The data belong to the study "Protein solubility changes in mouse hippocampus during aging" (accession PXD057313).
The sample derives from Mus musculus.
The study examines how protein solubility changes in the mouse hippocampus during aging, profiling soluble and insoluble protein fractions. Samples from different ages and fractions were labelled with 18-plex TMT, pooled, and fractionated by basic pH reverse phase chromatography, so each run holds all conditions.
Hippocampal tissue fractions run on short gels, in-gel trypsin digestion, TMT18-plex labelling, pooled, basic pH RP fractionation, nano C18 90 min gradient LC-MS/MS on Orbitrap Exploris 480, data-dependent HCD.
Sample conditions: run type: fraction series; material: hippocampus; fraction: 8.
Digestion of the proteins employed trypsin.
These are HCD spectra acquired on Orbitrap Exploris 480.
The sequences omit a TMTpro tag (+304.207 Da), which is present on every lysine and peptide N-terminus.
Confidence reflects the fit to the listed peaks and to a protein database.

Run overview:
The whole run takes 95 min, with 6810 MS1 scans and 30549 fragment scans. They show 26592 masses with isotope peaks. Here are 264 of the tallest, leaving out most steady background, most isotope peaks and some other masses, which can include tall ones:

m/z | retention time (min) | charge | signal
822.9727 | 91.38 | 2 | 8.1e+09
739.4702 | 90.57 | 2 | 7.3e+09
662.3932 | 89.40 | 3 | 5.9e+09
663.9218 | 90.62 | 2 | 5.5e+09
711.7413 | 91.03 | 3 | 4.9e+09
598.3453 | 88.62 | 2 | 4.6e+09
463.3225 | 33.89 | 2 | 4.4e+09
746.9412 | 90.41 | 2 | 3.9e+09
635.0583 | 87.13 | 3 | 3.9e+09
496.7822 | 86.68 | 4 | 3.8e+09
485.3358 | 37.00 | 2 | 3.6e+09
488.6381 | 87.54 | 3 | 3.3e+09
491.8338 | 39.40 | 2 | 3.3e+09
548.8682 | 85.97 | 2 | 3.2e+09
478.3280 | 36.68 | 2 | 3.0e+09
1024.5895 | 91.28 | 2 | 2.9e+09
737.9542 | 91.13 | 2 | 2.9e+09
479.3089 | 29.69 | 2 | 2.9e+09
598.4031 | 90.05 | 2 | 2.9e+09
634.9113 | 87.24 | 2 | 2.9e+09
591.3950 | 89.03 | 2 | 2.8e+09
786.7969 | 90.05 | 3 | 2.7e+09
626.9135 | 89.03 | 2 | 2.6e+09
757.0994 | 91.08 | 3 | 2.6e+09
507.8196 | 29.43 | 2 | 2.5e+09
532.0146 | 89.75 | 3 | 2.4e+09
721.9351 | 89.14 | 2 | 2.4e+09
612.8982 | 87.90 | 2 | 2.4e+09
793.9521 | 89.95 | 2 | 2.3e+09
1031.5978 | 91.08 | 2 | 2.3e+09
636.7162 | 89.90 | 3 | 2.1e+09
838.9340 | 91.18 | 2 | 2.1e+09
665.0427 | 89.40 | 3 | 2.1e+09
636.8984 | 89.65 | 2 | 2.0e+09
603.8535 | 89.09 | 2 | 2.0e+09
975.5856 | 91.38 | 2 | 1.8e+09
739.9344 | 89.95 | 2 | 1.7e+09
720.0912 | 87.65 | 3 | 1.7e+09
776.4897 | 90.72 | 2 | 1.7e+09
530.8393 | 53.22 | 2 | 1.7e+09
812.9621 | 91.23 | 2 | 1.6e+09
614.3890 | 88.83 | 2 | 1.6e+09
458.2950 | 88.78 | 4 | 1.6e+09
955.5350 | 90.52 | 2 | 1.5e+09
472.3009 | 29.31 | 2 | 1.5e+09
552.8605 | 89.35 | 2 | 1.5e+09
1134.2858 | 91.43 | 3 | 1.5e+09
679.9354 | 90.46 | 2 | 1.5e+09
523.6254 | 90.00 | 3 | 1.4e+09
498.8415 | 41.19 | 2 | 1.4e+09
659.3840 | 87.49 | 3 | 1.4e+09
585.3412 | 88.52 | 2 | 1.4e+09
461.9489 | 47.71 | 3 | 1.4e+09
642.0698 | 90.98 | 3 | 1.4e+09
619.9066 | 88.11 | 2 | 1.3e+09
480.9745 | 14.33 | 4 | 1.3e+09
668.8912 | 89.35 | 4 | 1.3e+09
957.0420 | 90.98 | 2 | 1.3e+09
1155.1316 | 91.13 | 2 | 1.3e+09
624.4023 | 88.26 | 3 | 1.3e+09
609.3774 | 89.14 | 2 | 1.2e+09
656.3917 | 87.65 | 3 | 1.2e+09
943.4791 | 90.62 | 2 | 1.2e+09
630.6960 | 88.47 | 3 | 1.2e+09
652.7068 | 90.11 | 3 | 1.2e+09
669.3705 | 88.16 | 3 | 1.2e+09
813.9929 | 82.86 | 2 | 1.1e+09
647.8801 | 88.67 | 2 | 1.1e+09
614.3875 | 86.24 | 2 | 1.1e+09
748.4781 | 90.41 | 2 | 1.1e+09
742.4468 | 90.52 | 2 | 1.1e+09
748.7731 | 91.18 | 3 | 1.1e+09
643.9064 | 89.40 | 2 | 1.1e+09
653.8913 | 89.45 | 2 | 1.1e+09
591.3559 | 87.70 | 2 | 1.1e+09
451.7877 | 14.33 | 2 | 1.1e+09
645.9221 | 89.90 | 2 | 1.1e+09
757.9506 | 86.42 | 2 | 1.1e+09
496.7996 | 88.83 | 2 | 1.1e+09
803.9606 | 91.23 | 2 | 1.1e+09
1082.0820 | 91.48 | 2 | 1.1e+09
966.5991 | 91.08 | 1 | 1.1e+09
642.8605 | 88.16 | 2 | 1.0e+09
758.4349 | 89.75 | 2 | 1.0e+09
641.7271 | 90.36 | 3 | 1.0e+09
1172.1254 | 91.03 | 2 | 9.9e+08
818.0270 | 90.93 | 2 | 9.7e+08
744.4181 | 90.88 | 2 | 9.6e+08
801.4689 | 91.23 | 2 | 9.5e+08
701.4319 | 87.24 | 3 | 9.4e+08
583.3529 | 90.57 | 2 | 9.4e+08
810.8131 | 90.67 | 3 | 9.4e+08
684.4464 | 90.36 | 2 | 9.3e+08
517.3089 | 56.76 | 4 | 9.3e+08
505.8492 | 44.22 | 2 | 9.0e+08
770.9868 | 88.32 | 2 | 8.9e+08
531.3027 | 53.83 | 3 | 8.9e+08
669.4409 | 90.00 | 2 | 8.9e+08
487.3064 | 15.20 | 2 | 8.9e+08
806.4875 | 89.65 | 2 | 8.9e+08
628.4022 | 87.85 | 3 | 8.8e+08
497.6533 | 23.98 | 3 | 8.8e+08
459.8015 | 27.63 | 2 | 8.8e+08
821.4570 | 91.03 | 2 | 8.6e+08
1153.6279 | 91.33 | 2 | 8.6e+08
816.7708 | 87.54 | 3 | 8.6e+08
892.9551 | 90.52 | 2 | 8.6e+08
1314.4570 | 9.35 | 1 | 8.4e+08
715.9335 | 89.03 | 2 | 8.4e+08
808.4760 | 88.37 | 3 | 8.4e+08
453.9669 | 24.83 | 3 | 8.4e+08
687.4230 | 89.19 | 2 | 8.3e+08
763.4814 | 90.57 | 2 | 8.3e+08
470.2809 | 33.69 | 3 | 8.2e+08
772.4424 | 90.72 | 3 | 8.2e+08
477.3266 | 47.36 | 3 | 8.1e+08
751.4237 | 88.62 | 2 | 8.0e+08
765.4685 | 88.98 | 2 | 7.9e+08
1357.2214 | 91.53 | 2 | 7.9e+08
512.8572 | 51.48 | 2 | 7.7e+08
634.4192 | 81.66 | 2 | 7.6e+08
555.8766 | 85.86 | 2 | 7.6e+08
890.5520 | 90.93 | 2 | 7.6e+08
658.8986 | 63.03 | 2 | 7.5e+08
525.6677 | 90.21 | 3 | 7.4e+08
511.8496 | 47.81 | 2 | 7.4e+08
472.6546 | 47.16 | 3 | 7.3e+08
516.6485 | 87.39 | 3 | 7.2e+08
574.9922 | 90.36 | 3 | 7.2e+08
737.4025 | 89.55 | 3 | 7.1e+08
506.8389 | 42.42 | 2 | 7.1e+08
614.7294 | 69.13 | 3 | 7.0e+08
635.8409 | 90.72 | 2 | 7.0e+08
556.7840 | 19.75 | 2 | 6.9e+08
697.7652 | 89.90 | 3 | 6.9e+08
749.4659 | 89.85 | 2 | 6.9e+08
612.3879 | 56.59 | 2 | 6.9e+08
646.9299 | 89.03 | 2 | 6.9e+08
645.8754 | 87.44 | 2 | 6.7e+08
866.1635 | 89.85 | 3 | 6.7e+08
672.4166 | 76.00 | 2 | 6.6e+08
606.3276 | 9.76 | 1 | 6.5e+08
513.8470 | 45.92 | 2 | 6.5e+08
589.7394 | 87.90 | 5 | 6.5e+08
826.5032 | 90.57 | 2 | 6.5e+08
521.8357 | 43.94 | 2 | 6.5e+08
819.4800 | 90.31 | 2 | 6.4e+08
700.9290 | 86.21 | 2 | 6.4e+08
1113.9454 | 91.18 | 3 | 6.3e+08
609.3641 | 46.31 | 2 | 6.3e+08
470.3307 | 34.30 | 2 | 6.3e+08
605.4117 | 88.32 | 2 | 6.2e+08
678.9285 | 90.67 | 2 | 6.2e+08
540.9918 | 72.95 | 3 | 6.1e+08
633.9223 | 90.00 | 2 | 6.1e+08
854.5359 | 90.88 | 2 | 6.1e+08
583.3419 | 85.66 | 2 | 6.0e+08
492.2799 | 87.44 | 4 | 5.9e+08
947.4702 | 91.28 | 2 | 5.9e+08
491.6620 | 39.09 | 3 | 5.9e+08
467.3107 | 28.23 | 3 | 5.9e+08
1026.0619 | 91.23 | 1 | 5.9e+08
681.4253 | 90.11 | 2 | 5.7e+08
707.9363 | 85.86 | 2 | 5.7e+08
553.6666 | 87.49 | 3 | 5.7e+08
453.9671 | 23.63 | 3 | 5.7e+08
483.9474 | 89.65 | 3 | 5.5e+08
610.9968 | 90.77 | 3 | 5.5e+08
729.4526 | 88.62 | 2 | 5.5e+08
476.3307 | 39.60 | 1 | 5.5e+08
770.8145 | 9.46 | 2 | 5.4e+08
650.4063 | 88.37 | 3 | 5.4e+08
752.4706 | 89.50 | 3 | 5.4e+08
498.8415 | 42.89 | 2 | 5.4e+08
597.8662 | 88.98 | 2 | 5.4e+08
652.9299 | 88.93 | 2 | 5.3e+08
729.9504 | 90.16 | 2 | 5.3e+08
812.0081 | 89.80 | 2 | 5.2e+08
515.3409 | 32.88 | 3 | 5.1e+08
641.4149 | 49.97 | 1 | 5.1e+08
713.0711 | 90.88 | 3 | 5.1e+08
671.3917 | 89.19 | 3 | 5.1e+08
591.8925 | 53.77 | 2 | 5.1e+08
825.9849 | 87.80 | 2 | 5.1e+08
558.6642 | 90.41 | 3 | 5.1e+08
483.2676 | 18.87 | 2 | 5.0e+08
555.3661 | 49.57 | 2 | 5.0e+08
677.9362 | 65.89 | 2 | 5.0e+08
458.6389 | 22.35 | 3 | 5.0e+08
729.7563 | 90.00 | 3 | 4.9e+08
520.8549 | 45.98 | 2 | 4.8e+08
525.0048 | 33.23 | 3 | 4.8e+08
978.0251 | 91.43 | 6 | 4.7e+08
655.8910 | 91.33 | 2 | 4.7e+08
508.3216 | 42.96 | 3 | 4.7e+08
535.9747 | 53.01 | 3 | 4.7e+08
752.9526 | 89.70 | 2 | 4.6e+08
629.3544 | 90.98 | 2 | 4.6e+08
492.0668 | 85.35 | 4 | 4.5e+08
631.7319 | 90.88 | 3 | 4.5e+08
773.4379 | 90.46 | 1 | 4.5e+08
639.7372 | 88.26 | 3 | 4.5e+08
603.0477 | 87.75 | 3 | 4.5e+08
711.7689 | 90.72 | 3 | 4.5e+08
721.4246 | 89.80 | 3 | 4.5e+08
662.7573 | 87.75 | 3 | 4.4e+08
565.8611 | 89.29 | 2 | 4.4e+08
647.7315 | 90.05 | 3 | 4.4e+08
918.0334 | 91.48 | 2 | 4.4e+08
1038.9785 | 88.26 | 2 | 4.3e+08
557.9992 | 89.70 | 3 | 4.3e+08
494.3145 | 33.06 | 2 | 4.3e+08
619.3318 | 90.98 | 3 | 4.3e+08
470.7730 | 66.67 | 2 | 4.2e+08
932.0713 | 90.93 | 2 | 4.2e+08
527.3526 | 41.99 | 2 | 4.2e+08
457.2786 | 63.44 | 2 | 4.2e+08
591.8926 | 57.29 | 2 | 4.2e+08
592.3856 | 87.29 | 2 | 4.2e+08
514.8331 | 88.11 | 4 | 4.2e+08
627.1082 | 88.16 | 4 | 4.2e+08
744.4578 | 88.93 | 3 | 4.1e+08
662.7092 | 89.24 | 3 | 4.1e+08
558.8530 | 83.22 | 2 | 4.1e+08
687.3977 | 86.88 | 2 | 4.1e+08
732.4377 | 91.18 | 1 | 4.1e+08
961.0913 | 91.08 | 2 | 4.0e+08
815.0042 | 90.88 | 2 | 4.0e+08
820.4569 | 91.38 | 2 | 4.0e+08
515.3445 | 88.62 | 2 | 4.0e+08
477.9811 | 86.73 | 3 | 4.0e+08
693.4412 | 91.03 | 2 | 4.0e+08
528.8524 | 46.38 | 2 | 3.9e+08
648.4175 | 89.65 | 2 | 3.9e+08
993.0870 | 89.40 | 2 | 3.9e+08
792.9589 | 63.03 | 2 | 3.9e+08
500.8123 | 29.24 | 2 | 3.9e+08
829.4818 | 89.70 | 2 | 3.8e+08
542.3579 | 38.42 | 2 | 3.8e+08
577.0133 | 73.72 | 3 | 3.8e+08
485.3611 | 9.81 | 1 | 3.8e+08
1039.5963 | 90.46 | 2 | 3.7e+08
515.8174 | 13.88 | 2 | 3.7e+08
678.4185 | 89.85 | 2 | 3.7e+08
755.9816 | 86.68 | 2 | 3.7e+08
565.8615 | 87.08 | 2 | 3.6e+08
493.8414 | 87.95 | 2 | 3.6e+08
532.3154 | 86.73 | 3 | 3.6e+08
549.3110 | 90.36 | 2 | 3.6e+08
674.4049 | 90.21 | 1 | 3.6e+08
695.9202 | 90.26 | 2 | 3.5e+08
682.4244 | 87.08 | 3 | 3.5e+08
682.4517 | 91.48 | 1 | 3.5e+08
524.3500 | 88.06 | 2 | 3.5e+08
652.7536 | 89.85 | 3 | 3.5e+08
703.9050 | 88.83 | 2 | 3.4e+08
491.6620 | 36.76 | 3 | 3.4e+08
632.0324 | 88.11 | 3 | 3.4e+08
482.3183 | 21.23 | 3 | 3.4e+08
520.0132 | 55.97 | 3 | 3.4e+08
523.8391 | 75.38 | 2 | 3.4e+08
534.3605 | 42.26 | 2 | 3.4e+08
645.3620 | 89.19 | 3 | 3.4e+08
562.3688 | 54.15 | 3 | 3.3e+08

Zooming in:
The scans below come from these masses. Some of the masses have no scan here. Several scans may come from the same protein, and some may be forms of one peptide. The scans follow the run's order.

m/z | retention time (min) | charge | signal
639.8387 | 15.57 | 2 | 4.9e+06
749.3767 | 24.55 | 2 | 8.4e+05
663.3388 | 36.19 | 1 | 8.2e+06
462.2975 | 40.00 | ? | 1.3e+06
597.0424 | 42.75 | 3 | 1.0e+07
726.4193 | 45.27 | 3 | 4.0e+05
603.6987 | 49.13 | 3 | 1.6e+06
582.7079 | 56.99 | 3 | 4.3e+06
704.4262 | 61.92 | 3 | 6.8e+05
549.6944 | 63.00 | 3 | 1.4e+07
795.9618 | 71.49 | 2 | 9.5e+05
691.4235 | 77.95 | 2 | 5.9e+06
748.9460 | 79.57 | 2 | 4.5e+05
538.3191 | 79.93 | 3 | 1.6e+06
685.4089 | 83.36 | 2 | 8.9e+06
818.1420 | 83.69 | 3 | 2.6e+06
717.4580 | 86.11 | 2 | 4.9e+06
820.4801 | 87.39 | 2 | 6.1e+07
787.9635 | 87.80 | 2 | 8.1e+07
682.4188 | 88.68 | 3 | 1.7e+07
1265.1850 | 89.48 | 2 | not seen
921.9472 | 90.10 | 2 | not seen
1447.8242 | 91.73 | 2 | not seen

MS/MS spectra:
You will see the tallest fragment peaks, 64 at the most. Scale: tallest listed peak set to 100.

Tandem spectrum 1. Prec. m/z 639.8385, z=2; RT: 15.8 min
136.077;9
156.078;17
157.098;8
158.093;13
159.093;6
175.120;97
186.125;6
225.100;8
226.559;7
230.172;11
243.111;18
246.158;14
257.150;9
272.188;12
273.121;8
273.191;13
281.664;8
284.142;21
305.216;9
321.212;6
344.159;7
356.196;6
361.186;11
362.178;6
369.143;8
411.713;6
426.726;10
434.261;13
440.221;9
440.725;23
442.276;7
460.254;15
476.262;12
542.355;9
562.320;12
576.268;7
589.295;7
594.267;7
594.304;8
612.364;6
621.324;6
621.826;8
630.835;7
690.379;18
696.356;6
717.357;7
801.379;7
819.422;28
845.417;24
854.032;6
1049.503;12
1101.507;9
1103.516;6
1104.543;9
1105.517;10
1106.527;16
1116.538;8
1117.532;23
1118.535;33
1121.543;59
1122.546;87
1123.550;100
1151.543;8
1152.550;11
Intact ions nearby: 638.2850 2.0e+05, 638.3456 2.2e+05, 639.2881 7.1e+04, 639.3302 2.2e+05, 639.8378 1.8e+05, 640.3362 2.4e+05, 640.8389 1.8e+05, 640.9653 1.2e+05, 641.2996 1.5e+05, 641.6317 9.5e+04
Top candidate: EQQEVADR [high, 99%]
Annotation: 175.120 y1; 819.422 b4; 845.417 y7; 690.379 b3; 460.254 y4; 434.261 b1; 158.093 y1-NH3; 562.320 b2; 361.186 y3; 305.216 cleaved tag; 273.121 y2-NH3; 630.835 p-H2O 2+; 344.159 y3-NH3; 717.357 y6; 589.295 y5

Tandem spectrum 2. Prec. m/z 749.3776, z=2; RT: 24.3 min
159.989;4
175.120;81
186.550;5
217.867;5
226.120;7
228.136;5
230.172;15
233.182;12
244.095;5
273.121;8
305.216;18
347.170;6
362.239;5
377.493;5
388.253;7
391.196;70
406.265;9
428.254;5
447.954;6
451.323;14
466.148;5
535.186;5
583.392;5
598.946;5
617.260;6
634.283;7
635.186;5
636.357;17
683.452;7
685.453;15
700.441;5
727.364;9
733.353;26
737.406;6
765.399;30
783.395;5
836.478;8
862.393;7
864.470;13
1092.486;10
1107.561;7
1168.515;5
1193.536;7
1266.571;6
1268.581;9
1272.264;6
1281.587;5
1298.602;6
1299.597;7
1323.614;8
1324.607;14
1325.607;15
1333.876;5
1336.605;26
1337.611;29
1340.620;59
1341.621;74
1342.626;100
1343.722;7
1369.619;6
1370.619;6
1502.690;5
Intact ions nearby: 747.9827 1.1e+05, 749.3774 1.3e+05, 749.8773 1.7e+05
Top candidate: TTEEVQDTDR [high, 99%]
Annotation: 175.120 y1; 391.196 y3; 765.399 b4; 733.353 y6; 305.216 cleaved tag; 636.357 b3; 864.470 b5; 1092.486 y9; 406.265 b1; 836.478 a5; 273.121 y2-NH3; 1107.561 b7; 862.393 y7; 634.283 y5; 737.406 a4; 617.260 y5-NH3

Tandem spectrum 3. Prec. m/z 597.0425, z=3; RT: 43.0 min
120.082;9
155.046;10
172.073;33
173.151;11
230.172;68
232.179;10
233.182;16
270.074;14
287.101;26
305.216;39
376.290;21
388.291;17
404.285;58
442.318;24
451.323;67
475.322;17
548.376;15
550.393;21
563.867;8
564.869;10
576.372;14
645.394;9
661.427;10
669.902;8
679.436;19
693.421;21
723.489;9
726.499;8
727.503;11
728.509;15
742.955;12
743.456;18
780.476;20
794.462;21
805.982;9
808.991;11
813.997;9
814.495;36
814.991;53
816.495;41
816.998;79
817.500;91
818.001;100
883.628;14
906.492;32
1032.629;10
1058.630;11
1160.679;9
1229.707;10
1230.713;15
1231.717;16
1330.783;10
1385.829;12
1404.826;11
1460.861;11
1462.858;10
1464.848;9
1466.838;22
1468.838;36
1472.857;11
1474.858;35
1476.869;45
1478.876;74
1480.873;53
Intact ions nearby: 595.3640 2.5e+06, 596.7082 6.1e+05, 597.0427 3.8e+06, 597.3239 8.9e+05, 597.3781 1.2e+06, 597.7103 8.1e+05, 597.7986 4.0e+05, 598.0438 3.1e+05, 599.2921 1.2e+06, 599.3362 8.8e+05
Top candidate: VATSQDKK [high, 99%]
Annotation: 451.323 y1; 404.285 b1; 305.216 cleaved tag; 906.492 b6; 442.318 y2 2+; 376.290 a1; 693.421 y7 2+; 475.322 b2; 548.376 a3; 576.372 b3; 883.628 y2; 1385.829 y7; 645.394 b4-H2O; 669.902 b7 2+; 563.867 y4 2+

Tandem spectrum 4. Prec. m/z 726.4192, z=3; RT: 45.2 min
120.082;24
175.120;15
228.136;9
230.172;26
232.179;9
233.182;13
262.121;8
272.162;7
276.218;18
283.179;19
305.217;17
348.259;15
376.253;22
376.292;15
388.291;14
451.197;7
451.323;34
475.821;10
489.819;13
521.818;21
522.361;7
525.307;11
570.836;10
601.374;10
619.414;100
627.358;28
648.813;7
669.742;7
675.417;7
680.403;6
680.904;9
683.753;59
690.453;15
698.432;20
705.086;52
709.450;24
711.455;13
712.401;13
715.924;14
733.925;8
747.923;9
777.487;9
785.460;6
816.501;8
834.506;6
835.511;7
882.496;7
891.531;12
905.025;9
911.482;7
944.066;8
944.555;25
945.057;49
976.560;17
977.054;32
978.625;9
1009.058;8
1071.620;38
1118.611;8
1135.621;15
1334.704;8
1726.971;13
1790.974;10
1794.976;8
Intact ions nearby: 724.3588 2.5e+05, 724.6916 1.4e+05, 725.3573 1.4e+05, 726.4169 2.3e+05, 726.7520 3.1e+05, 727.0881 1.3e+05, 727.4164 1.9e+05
Top candidate: AM(+15.99)SKPM(+15.99)GGSAPAK [high, 99%]
Annotation: 619.414 y3; 705.086 p-CH4SO 3+; 1071.620 y9-CH4SO; 451.323 y1; 376.253 b1; 521.818 b4 2+; 305.217 cleaved tag; 690.453 y4; 1135.621 y9; 348.259 a1; 891.531 y7; 978.625 b4-CH4SO; 777.487 y5; 816.501 y6-H2O; 522.361 y2; 835.511 y6 13C; 834.506 y6

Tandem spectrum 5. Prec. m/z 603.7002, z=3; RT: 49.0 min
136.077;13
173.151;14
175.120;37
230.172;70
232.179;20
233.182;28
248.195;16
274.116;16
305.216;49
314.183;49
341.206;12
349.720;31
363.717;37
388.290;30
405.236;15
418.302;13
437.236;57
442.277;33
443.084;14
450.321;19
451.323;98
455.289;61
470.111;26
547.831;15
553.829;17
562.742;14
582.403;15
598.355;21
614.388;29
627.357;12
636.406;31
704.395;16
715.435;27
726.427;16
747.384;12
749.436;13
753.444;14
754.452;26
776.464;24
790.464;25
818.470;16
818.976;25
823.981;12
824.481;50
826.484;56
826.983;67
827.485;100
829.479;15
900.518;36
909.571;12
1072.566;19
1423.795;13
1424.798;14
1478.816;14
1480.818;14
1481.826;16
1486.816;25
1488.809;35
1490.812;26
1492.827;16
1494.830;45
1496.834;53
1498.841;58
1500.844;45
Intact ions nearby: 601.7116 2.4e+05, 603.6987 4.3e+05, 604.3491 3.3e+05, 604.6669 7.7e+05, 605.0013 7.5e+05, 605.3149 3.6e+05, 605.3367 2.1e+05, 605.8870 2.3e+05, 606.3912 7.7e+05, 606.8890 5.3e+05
Top candidate: KGDANTYK [high, 99%]
Annotation: 451.323 y1; 455.289 b3 2+; 305.216 cleaved tag; 900.518 y5; 614.388 y2; 715.435 y3; 598.355 b6 2+; 1072.566 y7; 547.831 b5 2+; 829.479 y4; 136.077 immonium Y; 909.571 b3

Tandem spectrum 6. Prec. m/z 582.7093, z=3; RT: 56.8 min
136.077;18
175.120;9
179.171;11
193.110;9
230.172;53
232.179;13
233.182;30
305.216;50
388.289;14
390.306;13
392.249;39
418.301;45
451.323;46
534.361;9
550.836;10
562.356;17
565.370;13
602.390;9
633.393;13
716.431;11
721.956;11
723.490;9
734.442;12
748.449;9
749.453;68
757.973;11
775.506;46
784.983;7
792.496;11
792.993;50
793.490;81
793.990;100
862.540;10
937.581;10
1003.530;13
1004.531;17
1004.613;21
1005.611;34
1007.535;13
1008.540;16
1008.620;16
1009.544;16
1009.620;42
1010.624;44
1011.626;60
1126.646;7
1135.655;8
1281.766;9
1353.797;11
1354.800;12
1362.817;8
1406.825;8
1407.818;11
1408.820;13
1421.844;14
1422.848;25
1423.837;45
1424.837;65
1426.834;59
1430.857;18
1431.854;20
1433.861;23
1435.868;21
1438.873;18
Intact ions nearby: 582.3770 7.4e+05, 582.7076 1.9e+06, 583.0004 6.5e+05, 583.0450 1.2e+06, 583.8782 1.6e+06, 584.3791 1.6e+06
Top candidate: SGLATEKK [fairly high, 90%]
Annotation: 305.216 cleaved tag; 451.323 y1; 392.249 b1; 562.356 b3; 633.393 b4; 734.442 b5; 716.431 b5-H2O; 534.361 a3

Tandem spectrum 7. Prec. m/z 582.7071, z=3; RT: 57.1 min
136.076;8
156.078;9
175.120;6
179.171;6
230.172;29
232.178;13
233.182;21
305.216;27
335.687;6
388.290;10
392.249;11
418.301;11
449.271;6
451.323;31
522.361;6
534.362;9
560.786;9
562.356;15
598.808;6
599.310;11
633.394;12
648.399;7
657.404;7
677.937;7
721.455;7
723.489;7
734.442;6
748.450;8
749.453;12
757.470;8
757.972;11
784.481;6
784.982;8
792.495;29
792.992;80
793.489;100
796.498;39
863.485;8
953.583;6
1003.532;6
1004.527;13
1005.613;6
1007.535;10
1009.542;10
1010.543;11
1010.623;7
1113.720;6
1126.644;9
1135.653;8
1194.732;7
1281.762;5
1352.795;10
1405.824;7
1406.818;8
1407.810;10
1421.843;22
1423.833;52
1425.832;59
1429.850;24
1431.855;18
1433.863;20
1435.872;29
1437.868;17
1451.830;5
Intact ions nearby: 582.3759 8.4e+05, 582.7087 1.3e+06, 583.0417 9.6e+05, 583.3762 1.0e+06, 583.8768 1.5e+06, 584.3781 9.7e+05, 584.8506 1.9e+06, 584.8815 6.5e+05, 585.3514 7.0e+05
The same precursor as scan 6 and at about the same time. Shared peaks include scan 6's b1, b3, b4, b5 and y1.
Top candidate: SGLATEKK [fairly high, 90%]
Annotation: 451.323 y1; 305.216 cleaved tag; 562.356 b3; 633.394 b4; 392.249 b1; 534.362 a3; 863.485 b6; 648.399 b7 2+; 677.937 y7 2+; 734.442 b5; 1113.720 y4; 449.271 b2

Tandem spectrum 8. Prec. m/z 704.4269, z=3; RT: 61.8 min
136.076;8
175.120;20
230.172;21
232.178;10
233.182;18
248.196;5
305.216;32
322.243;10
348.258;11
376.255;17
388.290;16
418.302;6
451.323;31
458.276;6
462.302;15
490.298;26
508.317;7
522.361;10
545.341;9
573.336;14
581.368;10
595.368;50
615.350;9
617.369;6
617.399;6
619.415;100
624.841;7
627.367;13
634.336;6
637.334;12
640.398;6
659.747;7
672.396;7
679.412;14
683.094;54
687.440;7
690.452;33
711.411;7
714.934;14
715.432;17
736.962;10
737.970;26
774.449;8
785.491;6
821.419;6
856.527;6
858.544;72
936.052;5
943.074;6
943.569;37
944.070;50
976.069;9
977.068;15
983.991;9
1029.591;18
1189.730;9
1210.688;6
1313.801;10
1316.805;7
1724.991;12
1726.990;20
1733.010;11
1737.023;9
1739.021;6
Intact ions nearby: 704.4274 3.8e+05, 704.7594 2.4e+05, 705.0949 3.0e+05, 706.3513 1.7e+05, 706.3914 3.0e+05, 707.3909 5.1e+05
Top candidate: ANM(+15.99)PSKPAAPAK [high, 99%]
Annotation: 619.415 y3; 858.544 y6; 683.094 p-CH4SO 3+; 690.452 y4; 305.216 cleaved tag; 451.323 y1; 737.970 y9 2+; 490.298 b2; 376.255 b1; 462.302 a2; 573.336 b3-CH4SO; 627.367 b6 2+; 637.334 b3; 348.258 a1; 522.361 y2; 1189.730 b6-CH4SO; 711.411 b8 2+; 856.527 internal PSKPAA; 785.491 internal PSKPA; 617.399 internal PSK; 821.419 b5

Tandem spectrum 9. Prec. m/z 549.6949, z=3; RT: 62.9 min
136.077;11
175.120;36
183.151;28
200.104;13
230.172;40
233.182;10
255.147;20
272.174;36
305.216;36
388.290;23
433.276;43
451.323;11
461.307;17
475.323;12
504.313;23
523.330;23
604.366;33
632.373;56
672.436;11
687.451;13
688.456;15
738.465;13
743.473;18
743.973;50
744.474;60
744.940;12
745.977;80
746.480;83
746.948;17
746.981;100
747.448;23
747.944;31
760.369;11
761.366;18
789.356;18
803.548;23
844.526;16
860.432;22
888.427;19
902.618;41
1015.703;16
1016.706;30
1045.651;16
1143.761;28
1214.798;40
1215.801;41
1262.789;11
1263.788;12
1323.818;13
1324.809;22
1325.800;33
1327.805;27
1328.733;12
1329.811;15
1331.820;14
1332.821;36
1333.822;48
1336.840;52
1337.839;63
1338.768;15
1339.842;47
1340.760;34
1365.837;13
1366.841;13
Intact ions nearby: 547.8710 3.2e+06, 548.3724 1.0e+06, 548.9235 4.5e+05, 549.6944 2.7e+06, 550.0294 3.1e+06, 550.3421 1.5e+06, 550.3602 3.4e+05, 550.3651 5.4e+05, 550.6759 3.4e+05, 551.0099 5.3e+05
Top candidate: QAQIVVKPR [high, 99%]
Annotation: 632.373 b3; 433.276 b1; 902.618 y5; 1215.801 y8 13C; 1214.798 y8; 272.174 y2; 175.120 y1; 305.216 cleaved tag; 1143.761 y7; 504.313 b2; 803.548 y4; 255.147 y2-NH3; 1015.703 y6; 844.526 b5; 688.456 b7 2+; 687.451 y3-NH3

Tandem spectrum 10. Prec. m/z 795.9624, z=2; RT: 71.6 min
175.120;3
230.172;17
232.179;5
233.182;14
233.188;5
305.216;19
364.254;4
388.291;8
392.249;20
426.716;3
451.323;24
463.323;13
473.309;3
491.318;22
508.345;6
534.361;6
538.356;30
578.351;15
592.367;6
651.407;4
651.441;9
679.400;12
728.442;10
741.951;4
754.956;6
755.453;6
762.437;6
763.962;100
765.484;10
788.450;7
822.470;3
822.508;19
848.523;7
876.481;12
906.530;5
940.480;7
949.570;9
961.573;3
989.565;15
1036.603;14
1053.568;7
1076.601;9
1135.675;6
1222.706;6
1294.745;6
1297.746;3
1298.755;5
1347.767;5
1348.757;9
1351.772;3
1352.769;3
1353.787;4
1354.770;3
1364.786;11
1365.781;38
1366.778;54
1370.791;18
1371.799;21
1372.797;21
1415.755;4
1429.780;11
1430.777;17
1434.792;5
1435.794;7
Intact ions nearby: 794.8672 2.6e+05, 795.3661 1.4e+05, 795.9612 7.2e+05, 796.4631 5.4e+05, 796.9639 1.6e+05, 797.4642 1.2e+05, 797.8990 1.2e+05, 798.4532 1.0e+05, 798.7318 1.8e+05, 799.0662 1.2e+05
Top candidate: SVSTM(+15.99)NLSK [high, 99%]
Annotation: 763.962 p-CH4SO 2+; 538.356 y2; 451.323 y1; 491.318 b2; 392.249 b1; 305.216 cleaved tag; 989.565 b7-CH4SO; 578.351 b3; 1036.603 y7-CH4SO; 463.323 a2; 876.481 b6-CH4SO; 679.400 b4; 765.484 y4; 949.570 y6-CH4SO; 651.441 y3; 1076.601 b8-CH4SO; 848.523 y5-CH4SO; 940.480 b6; 1053.568 b7; 1135.675 y8-CH4SO; 762.437 b5-CH4SO; 651.407 a4; 364.254 a1; 473.309 b2-H2O

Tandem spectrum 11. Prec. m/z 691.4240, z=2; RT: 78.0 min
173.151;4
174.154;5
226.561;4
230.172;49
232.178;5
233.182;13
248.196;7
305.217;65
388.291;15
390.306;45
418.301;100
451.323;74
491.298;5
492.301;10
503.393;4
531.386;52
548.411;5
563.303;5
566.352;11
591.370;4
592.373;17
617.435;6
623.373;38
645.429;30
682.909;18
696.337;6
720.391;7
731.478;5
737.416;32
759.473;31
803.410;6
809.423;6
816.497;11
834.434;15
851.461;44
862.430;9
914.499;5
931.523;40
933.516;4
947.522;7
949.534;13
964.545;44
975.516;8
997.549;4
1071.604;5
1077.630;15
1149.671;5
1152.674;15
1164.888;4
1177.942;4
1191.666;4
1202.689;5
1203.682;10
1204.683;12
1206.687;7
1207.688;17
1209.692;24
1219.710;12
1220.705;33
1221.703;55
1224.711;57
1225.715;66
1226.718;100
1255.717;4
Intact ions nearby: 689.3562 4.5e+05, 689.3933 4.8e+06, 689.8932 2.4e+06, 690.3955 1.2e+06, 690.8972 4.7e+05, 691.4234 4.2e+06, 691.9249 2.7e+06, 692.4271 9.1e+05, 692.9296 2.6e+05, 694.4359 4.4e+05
Top candidate: LLNNGDK [high, 99%]
Annotation: 418.301 b1; 451.323 y1; 305.217 cleaved tag; 531.386 b2; 390.306 a1; 964.545 y6; 851.461 y5; 931.523 b6; 623.373 y3; 737.416 y4; 759.473 b4; 645.429 b3; 682.909 p-NH3 2+; 834.434 y5-NH3; 566.352 y2; 816.497 b5; 947.522 y6-NH3; 720.391 y4-NH3; 617.435 a3; 731.478 a4; 914.499 b6-NH3; 503.393 a2

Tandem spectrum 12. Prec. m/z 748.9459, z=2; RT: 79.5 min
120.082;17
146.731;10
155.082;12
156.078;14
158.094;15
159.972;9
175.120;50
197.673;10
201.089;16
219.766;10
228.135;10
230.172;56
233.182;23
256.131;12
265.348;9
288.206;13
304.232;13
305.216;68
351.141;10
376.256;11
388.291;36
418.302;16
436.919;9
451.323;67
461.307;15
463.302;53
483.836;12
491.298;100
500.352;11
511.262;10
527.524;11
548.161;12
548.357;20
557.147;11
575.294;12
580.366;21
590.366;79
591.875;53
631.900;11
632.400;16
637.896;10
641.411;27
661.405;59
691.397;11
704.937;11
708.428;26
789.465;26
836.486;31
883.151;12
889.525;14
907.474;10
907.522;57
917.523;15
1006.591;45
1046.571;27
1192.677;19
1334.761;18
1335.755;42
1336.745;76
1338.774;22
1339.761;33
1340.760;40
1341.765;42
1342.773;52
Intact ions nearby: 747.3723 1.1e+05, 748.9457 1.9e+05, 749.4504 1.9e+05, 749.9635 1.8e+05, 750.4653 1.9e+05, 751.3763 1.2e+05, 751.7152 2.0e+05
Top candidate: WVAQQEK [high, 99%]
Annotation: 491.298 b1; 590.366 b2; 305.216 cleaved tag; 451.323 y1; 661.405 b3; 907.522 y5; 463.302 a1; 1006.591 y6; 836.486 y4; 1046.571 b6; 708.428 y3; 789.465 b4; 580.366 y2; 917.523 b5; 889.525 a5; 691.397 y3-NH3

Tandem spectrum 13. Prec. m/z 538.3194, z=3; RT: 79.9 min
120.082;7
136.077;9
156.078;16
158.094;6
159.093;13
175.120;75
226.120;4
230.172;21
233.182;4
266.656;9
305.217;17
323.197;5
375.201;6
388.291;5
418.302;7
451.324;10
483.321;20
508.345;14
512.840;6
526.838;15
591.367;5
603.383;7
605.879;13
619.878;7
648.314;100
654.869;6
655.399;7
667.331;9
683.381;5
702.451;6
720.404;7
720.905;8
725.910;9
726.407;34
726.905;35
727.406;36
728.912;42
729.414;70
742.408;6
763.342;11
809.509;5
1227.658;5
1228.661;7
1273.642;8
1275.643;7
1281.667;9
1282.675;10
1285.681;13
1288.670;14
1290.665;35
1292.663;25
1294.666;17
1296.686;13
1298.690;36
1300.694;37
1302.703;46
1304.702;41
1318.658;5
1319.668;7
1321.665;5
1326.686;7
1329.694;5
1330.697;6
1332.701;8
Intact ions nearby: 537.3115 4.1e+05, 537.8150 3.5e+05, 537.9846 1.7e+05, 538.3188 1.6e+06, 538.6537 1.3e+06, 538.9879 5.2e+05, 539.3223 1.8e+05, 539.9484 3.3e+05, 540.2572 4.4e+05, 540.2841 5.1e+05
Top candidate: LKDSWAER [high, 99%]
Annotation: 648.314 y5; 175.120 y1; 483.321 b3 2+; 305.217 cleaved tag; 526.838 b4 2+; 159.093 immonium W; 763.342 y6; 655.399 b6 2+; 418.302 b1; 619.878 b5 2+; 375.201 y3; 158.094 y1-NH3

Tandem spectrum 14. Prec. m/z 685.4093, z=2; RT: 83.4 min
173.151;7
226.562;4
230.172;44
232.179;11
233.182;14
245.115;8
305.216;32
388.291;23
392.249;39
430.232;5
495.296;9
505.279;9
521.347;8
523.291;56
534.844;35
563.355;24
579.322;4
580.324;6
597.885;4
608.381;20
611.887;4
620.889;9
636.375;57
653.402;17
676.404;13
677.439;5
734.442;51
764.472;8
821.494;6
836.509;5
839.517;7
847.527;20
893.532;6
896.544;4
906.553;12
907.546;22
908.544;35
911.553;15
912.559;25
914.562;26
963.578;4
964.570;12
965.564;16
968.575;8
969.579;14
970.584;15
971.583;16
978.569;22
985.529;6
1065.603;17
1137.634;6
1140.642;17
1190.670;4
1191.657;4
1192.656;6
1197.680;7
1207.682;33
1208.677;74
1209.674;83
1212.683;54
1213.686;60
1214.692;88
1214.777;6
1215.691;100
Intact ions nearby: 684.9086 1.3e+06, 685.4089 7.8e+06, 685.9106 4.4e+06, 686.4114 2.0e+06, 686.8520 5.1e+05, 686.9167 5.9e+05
Top candidate: SMLKGPE [high, 98%]
Annotation: 636.375 b3; 523.291 b2; 734.442 y4; 392.249 b1; 534.844 b4 2+; 305.216 cleaved tag; 563.355 b5 2+; 978.569 y6; 847.527 y5; 608.381 a3; 676.404 p-H2O 2+; 495.296 a2; 505.279 b2-H2O; 245.115 y2; 677.439 internal MLK; 611.887 b6 2+

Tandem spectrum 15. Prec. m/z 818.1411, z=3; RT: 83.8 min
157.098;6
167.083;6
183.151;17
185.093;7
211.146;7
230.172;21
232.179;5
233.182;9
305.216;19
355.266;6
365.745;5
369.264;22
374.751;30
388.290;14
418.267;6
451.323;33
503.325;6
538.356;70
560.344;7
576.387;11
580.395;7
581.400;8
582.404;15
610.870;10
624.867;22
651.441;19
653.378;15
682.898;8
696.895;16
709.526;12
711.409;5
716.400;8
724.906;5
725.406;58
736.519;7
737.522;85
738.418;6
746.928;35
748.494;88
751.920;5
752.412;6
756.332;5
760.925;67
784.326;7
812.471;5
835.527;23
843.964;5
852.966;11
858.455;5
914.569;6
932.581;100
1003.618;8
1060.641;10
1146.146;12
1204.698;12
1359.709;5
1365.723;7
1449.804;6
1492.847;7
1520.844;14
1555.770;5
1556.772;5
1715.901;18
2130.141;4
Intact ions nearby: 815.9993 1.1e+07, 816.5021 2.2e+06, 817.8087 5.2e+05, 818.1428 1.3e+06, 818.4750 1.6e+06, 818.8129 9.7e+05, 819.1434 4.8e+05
Top candidate: KPGNNEGSGAPSPLSK [high, 99%]
Annotation: 932.581 y6; 748.494 y4; 737.522 b1; 538.356 y2; 760.925 b10 2+; 725.406 b9 2+; 451.323 y1; 374.751 y4 2+; 835.527 y5; 369.264 b1 2+; 624.867 b6 2+; 305.216 cleaved tag; 651.441 y3; 1715.901 y15; 183.151 internal PL-CO; 696.895 b8 2+; 653.378 b7 2+; 1520.844 b10; 709.526 a1; 1204.698 y10; 852.966 b12 2+; 1060.641 y8; 1003.618 y7; 716.400 b9-H2O 2+; 211.146 internal PL; 1492.847 a10; 185.093 internal PS; 560.344 b5 2+; 1449.804 b9; 418.267 y5 2+; 752.412 b10-NH3 2+; 157.098 internal PS-CO; 167.083 internal PS-H2O; 914.569 y6-H2O; 503.325 b4 2+; 843.964 b12-H2O 2+; 812.471 p-NH3 3+; 858.455 y15 2+; 365.745 y4-H2O 2+; 751.920 b10-H2O 2+

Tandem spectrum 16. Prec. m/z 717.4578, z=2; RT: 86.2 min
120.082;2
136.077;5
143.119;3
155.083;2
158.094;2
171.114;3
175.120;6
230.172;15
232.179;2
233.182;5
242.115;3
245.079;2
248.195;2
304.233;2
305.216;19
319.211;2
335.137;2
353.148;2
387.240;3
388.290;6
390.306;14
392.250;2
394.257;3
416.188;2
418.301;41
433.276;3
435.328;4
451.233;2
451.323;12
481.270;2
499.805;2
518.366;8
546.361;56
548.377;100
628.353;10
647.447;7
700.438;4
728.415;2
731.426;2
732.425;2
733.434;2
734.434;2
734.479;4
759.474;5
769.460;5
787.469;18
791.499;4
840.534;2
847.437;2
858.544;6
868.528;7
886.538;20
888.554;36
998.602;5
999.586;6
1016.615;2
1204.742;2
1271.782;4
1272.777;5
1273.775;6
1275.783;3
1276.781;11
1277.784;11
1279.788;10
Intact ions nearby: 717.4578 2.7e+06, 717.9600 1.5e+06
Top candidate: LQPGSVPK [high, 99%]
Annotation: 548.377 y2; 546.361 b2; 418.301 b1; 888.554 y6; 886.538 b6; 305.216 cleaved tag; 787.469 b5; 390.306 a1; 451.323 y1; 518.366 a2; 868.528 b6-H2O; 647.447 y3; 858.544 a6; 999.586 y7-NH3; 769.460 b5-H2O; 759.474 a5; 998.602 y7-H2O; 791.499 y5; 734.479 y4; 700.438 b4; 242.115 internal PGS; 1016.615 y7; 499.805 y7-H2O 2+; 155.083 internal PG

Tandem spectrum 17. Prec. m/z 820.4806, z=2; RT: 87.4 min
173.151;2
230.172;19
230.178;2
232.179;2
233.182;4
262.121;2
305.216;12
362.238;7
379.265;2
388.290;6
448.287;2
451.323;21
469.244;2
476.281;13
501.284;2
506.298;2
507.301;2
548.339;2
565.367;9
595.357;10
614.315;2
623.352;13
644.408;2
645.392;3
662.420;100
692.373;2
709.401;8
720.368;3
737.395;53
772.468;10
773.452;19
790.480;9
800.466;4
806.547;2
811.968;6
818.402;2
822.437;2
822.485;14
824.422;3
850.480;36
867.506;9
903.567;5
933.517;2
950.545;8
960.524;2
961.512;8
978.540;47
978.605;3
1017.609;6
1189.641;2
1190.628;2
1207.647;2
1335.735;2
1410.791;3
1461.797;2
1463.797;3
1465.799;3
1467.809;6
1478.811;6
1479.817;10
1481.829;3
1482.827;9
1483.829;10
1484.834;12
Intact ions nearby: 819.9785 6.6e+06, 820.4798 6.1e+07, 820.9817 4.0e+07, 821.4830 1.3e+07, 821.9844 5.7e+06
Top candidate: GNFNIQPNK [high, 99%]
Annotation: 662.420 y3; 737.395 b4; 978.540 b6; 850.480 b5; 451.323 y1; 773.452 y4-NH3; 822.485 a5; 476.281 b2; 623.352 b3; 305.216 cleaved tag; 772.468 y4-H2O; 595.357 a3; 565.367 y2; 790.480 y4; 950.545 a6; 709.401 a4; 961.512 b6-NH3; 362.238 b1; 1017.609 y6; 811.968 p-NH3 2+; 903.567 y5; 645.392 y3-NH3; 720.368 b4-NH3; 262.121 internal NF; 448.287 a2; 1189.641 b8; 548.339 y2-NH3; 644.408 y3-H2O; 960.524 b6-H2O

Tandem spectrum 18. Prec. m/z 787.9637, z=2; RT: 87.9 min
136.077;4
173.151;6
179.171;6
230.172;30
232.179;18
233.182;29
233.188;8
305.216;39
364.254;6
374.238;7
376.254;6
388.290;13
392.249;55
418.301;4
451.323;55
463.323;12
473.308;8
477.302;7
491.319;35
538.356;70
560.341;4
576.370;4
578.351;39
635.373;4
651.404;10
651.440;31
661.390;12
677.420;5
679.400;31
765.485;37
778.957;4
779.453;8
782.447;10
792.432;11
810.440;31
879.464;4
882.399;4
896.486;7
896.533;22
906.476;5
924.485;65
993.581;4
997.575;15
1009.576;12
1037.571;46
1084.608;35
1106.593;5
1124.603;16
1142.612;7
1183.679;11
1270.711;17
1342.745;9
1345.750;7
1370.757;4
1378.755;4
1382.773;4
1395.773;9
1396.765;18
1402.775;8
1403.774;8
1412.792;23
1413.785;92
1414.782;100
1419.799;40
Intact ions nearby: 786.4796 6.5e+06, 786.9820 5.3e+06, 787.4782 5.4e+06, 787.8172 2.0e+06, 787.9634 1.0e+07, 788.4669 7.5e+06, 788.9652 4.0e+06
Relative to scan 10, the neutral mass is about 16.00 Da lighter. The peaks in common include that scan's b1, b2, b3, b4, y1, y2, y3 and y4. Shifted by that mass: that scan's b6 to 924.485, b7 to 1037.571.
Top candidate: SVSTMNLSK [high, 99%]
Annotation: 538.356 y2; 924.485 b6; 451.323 y1; 392.249 b1; 1037.571 b7; 305.216 cleaved tag; 578.351 b3; 765.485 y4; 491.319 b2; 1084.608 y7; 651.440 y3; 679.400 b4; 810.440 b5; 896.533 y5; 1124.603 b8; 997.575 y6; 463.323 a2; 1009.576 a7; 661.390 b4-H2O; 1183.679 y8; 792.432 b5-H2O; 651.404 a4; 782.447 a5; 473.308 b2-H2O; 779.453 p-NH3 2+; 374.238 y4-H2O 2+; 896.486 a6; 364.254 a1; 906.476 b6-H2O; 1106.593 b8-H2O; 778.957 p-H2O 2+; 560.341 b3-H2O

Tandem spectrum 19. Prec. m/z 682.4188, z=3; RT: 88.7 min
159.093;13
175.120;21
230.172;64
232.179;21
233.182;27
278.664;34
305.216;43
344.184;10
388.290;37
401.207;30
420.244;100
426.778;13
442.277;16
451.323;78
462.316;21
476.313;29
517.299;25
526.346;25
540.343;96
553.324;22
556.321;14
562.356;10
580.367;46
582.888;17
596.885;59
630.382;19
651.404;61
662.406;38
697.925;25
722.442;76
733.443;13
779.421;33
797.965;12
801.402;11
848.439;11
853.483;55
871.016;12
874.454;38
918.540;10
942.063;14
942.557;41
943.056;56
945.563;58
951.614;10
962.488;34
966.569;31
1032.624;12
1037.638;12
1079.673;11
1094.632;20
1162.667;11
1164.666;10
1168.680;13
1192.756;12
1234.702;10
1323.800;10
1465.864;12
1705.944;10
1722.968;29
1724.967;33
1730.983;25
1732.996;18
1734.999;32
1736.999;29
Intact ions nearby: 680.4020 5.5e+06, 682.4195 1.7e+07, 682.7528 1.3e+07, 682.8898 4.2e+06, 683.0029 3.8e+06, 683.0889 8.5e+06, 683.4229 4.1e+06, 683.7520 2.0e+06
Top candidate: DKVQLMAAEK [high, 99%]
Annotation: 420.244 b1; 540.343 b4 2+; 451.323 y1; 722.442 y4; 651.404 y3; 596.885 b5 2+; 853.483 y5; 580.367 y2; 305.216 cleaved tag; 662.406 b6 2+; 966.569 y6; 476.313 b3 2+; 697.925 b7 2+; 1094.632 y7; 426.778 b2 2+; 733.443 b8 2+; 1192.756 b5; 797.965 b9 2+; 1079.673 b4; 1323.800 b6; 562.356 y2-H2O; 951.614 b3

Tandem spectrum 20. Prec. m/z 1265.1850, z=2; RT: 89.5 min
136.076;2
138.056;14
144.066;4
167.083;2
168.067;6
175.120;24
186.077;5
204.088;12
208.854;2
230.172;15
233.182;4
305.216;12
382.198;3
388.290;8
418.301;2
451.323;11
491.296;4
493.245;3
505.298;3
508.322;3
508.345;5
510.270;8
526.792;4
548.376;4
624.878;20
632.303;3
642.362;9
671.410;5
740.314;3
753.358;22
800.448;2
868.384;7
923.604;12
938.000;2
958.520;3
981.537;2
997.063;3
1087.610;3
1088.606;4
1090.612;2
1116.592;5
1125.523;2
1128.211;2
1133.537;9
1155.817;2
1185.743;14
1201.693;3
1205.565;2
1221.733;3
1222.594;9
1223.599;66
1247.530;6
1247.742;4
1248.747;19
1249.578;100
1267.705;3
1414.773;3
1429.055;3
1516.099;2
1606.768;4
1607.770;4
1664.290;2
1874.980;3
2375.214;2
Top candidate: WKPDYDSAASEYGK [fairly high, 90%]
Annotation: 923.604 b2; 305.216 cleaved tag; 451.323 y1; 508.345 y2; 1116.592 y8; 671.410 y3; 1607.770 y12 13C; 491.296 b1; 1606.768 y12; 958.520 y6; 136.076 immonium Y; 800.448 y4

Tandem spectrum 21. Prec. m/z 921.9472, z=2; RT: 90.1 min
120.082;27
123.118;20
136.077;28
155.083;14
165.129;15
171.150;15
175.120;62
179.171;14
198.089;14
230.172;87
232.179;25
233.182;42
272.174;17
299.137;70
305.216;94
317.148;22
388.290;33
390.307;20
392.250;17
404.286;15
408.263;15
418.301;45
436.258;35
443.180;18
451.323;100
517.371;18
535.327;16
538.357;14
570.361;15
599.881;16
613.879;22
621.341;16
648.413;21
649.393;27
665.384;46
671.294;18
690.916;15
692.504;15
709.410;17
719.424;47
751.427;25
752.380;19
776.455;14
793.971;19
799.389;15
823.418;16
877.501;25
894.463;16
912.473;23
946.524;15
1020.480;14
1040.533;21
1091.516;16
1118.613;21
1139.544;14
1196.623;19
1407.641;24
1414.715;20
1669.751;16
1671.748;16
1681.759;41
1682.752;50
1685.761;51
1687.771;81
Top candidate: MGQMAMGGAMGINNR [fairly high, 90%]
Annotation: 305.216 cleaved tag; 175.120 y1; 436.258 b1; 1407.641 y14; 752.380 b4; 621.341 b3; 823.418 b5; 1091.516 y11; 408.263 a1; 1139.544 b9; 1020.480 y10

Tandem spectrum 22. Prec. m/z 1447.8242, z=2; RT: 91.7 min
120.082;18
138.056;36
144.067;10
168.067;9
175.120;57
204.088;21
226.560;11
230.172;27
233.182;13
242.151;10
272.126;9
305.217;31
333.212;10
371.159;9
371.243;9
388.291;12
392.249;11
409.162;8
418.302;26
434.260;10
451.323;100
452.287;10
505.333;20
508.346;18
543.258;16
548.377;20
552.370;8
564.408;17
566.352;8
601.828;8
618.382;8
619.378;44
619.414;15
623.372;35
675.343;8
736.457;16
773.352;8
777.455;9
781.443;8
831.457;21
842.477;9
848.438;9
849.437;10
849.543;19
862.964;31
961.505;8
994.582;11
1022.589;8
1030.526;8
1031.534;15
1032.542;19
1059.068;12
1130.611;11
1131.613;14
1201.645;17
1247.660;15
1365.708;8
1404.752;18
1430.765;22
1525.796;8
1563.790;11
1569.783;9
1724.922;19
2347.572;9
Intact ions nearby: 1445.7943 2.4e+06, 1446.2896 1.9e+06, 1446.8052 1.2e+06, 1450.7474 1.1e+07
Top candidate: SINPDEAVAYGAAVQAAILIGDK [high, 99%]
Annotation: 451.323 y1; 619.378 b3; 623.372 y3; 305.217 cleaved tag; 831.457 b5; 505.333 b2; 1032.542 b7 13C; 849.543 y5; 1201.645 b9; 736.457 y4; 1031.534 b7; 1131.613 b8 13C; 1130.611 b8; 392.249 b1; 242.151 internal AVA; 566.352 y2

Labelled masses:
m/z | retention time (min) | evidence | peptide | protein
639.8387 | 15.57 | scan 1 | EQQEVADR | Rbbp9
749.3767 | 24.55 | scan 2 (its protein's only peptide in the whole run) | TTEEVQDTDR | Os9 (rests on one peptide)
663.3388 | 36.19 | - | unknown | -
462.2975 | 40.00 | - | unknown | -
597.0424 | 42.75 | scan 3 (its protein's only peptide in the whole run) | VATSQDKK | Atp1a3 (rests on one peptide)
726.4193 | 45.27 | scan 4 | AM(+15.99)SKPM(+15.99)GGSAPAK | Ckap5
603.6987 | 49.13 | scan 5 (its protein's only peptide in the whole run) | KGDANTYK | Kbtbd4 (rests on one peptide)
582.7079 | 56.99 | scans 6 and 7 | SGLATEKK | Ckap5
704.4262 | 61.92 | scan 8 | ANM(+15.99)PSKPAAPAK | Ckap5
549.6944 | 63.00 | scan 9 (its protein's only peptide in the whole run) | QAQIVVKPR | Ccdc43 (rests on one peptide)
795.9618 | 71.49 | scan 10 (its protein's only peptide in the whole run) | SVSTM(+15.99)NLSK | Map7 (rests on one peptide)
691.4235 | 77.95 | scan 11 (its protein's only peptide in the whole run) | LLNNGDK | Ndufs8 (rests on one peptide)
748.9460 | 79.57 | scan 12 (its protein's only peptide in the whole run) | WVAQQEK | Megf8 (rests on one peptide)
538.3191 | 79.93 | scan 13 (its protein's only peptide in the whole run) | LKDSWAER | Cyp51a1 (rests on one peptide)
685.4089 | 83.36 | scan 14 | SMLKGPE | Rbbp9
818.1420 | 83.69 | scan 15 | KPGNNEGSGAPSPLSK | Snap91
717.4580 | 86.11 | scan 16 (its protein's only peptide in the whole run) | LQPGSVPK | Cnn2 (rests on one peptide)
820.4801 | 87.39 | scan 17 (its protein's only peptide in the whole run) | GNFNIQPNK | Cyb5r1 (rests on one peptide)
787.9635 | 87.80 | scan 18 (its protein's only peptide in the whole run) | SVSTMNLSK | Map7 (rests on one peptide)
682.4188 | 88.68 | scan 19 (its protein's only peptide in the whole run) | DKVQLMAAEK | Rnf20 (rests on one peptide)
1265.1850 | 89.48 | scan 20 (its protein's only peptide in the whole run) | WKPDYDSAASEYGK | Napg (rests on one peptide)
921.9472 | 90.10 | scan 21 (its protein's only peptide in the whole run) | MGQMAMGGAMGINNR | Nono (rests on one peptide)
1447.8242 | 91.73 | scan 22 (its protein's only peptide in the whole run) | SINPDEAVAYGAAVQAAILIGDK | Hspa2 (rests on one peptide)

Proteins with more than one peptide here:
- Scans 1 and 14: 2 peptides of Serine hydrolase RBBP9 (Rbbp9, O88851). These scans cover residues 145-152 and 180-186 of its 186 residues.
- Scans 4, 6, 7 and 8: 3 peptides of Cytoskeleton-associated protein 5 (Ckap5, A2AGT5). These scans cover residues 505-512 and 1078-1102 of its 2032 residues.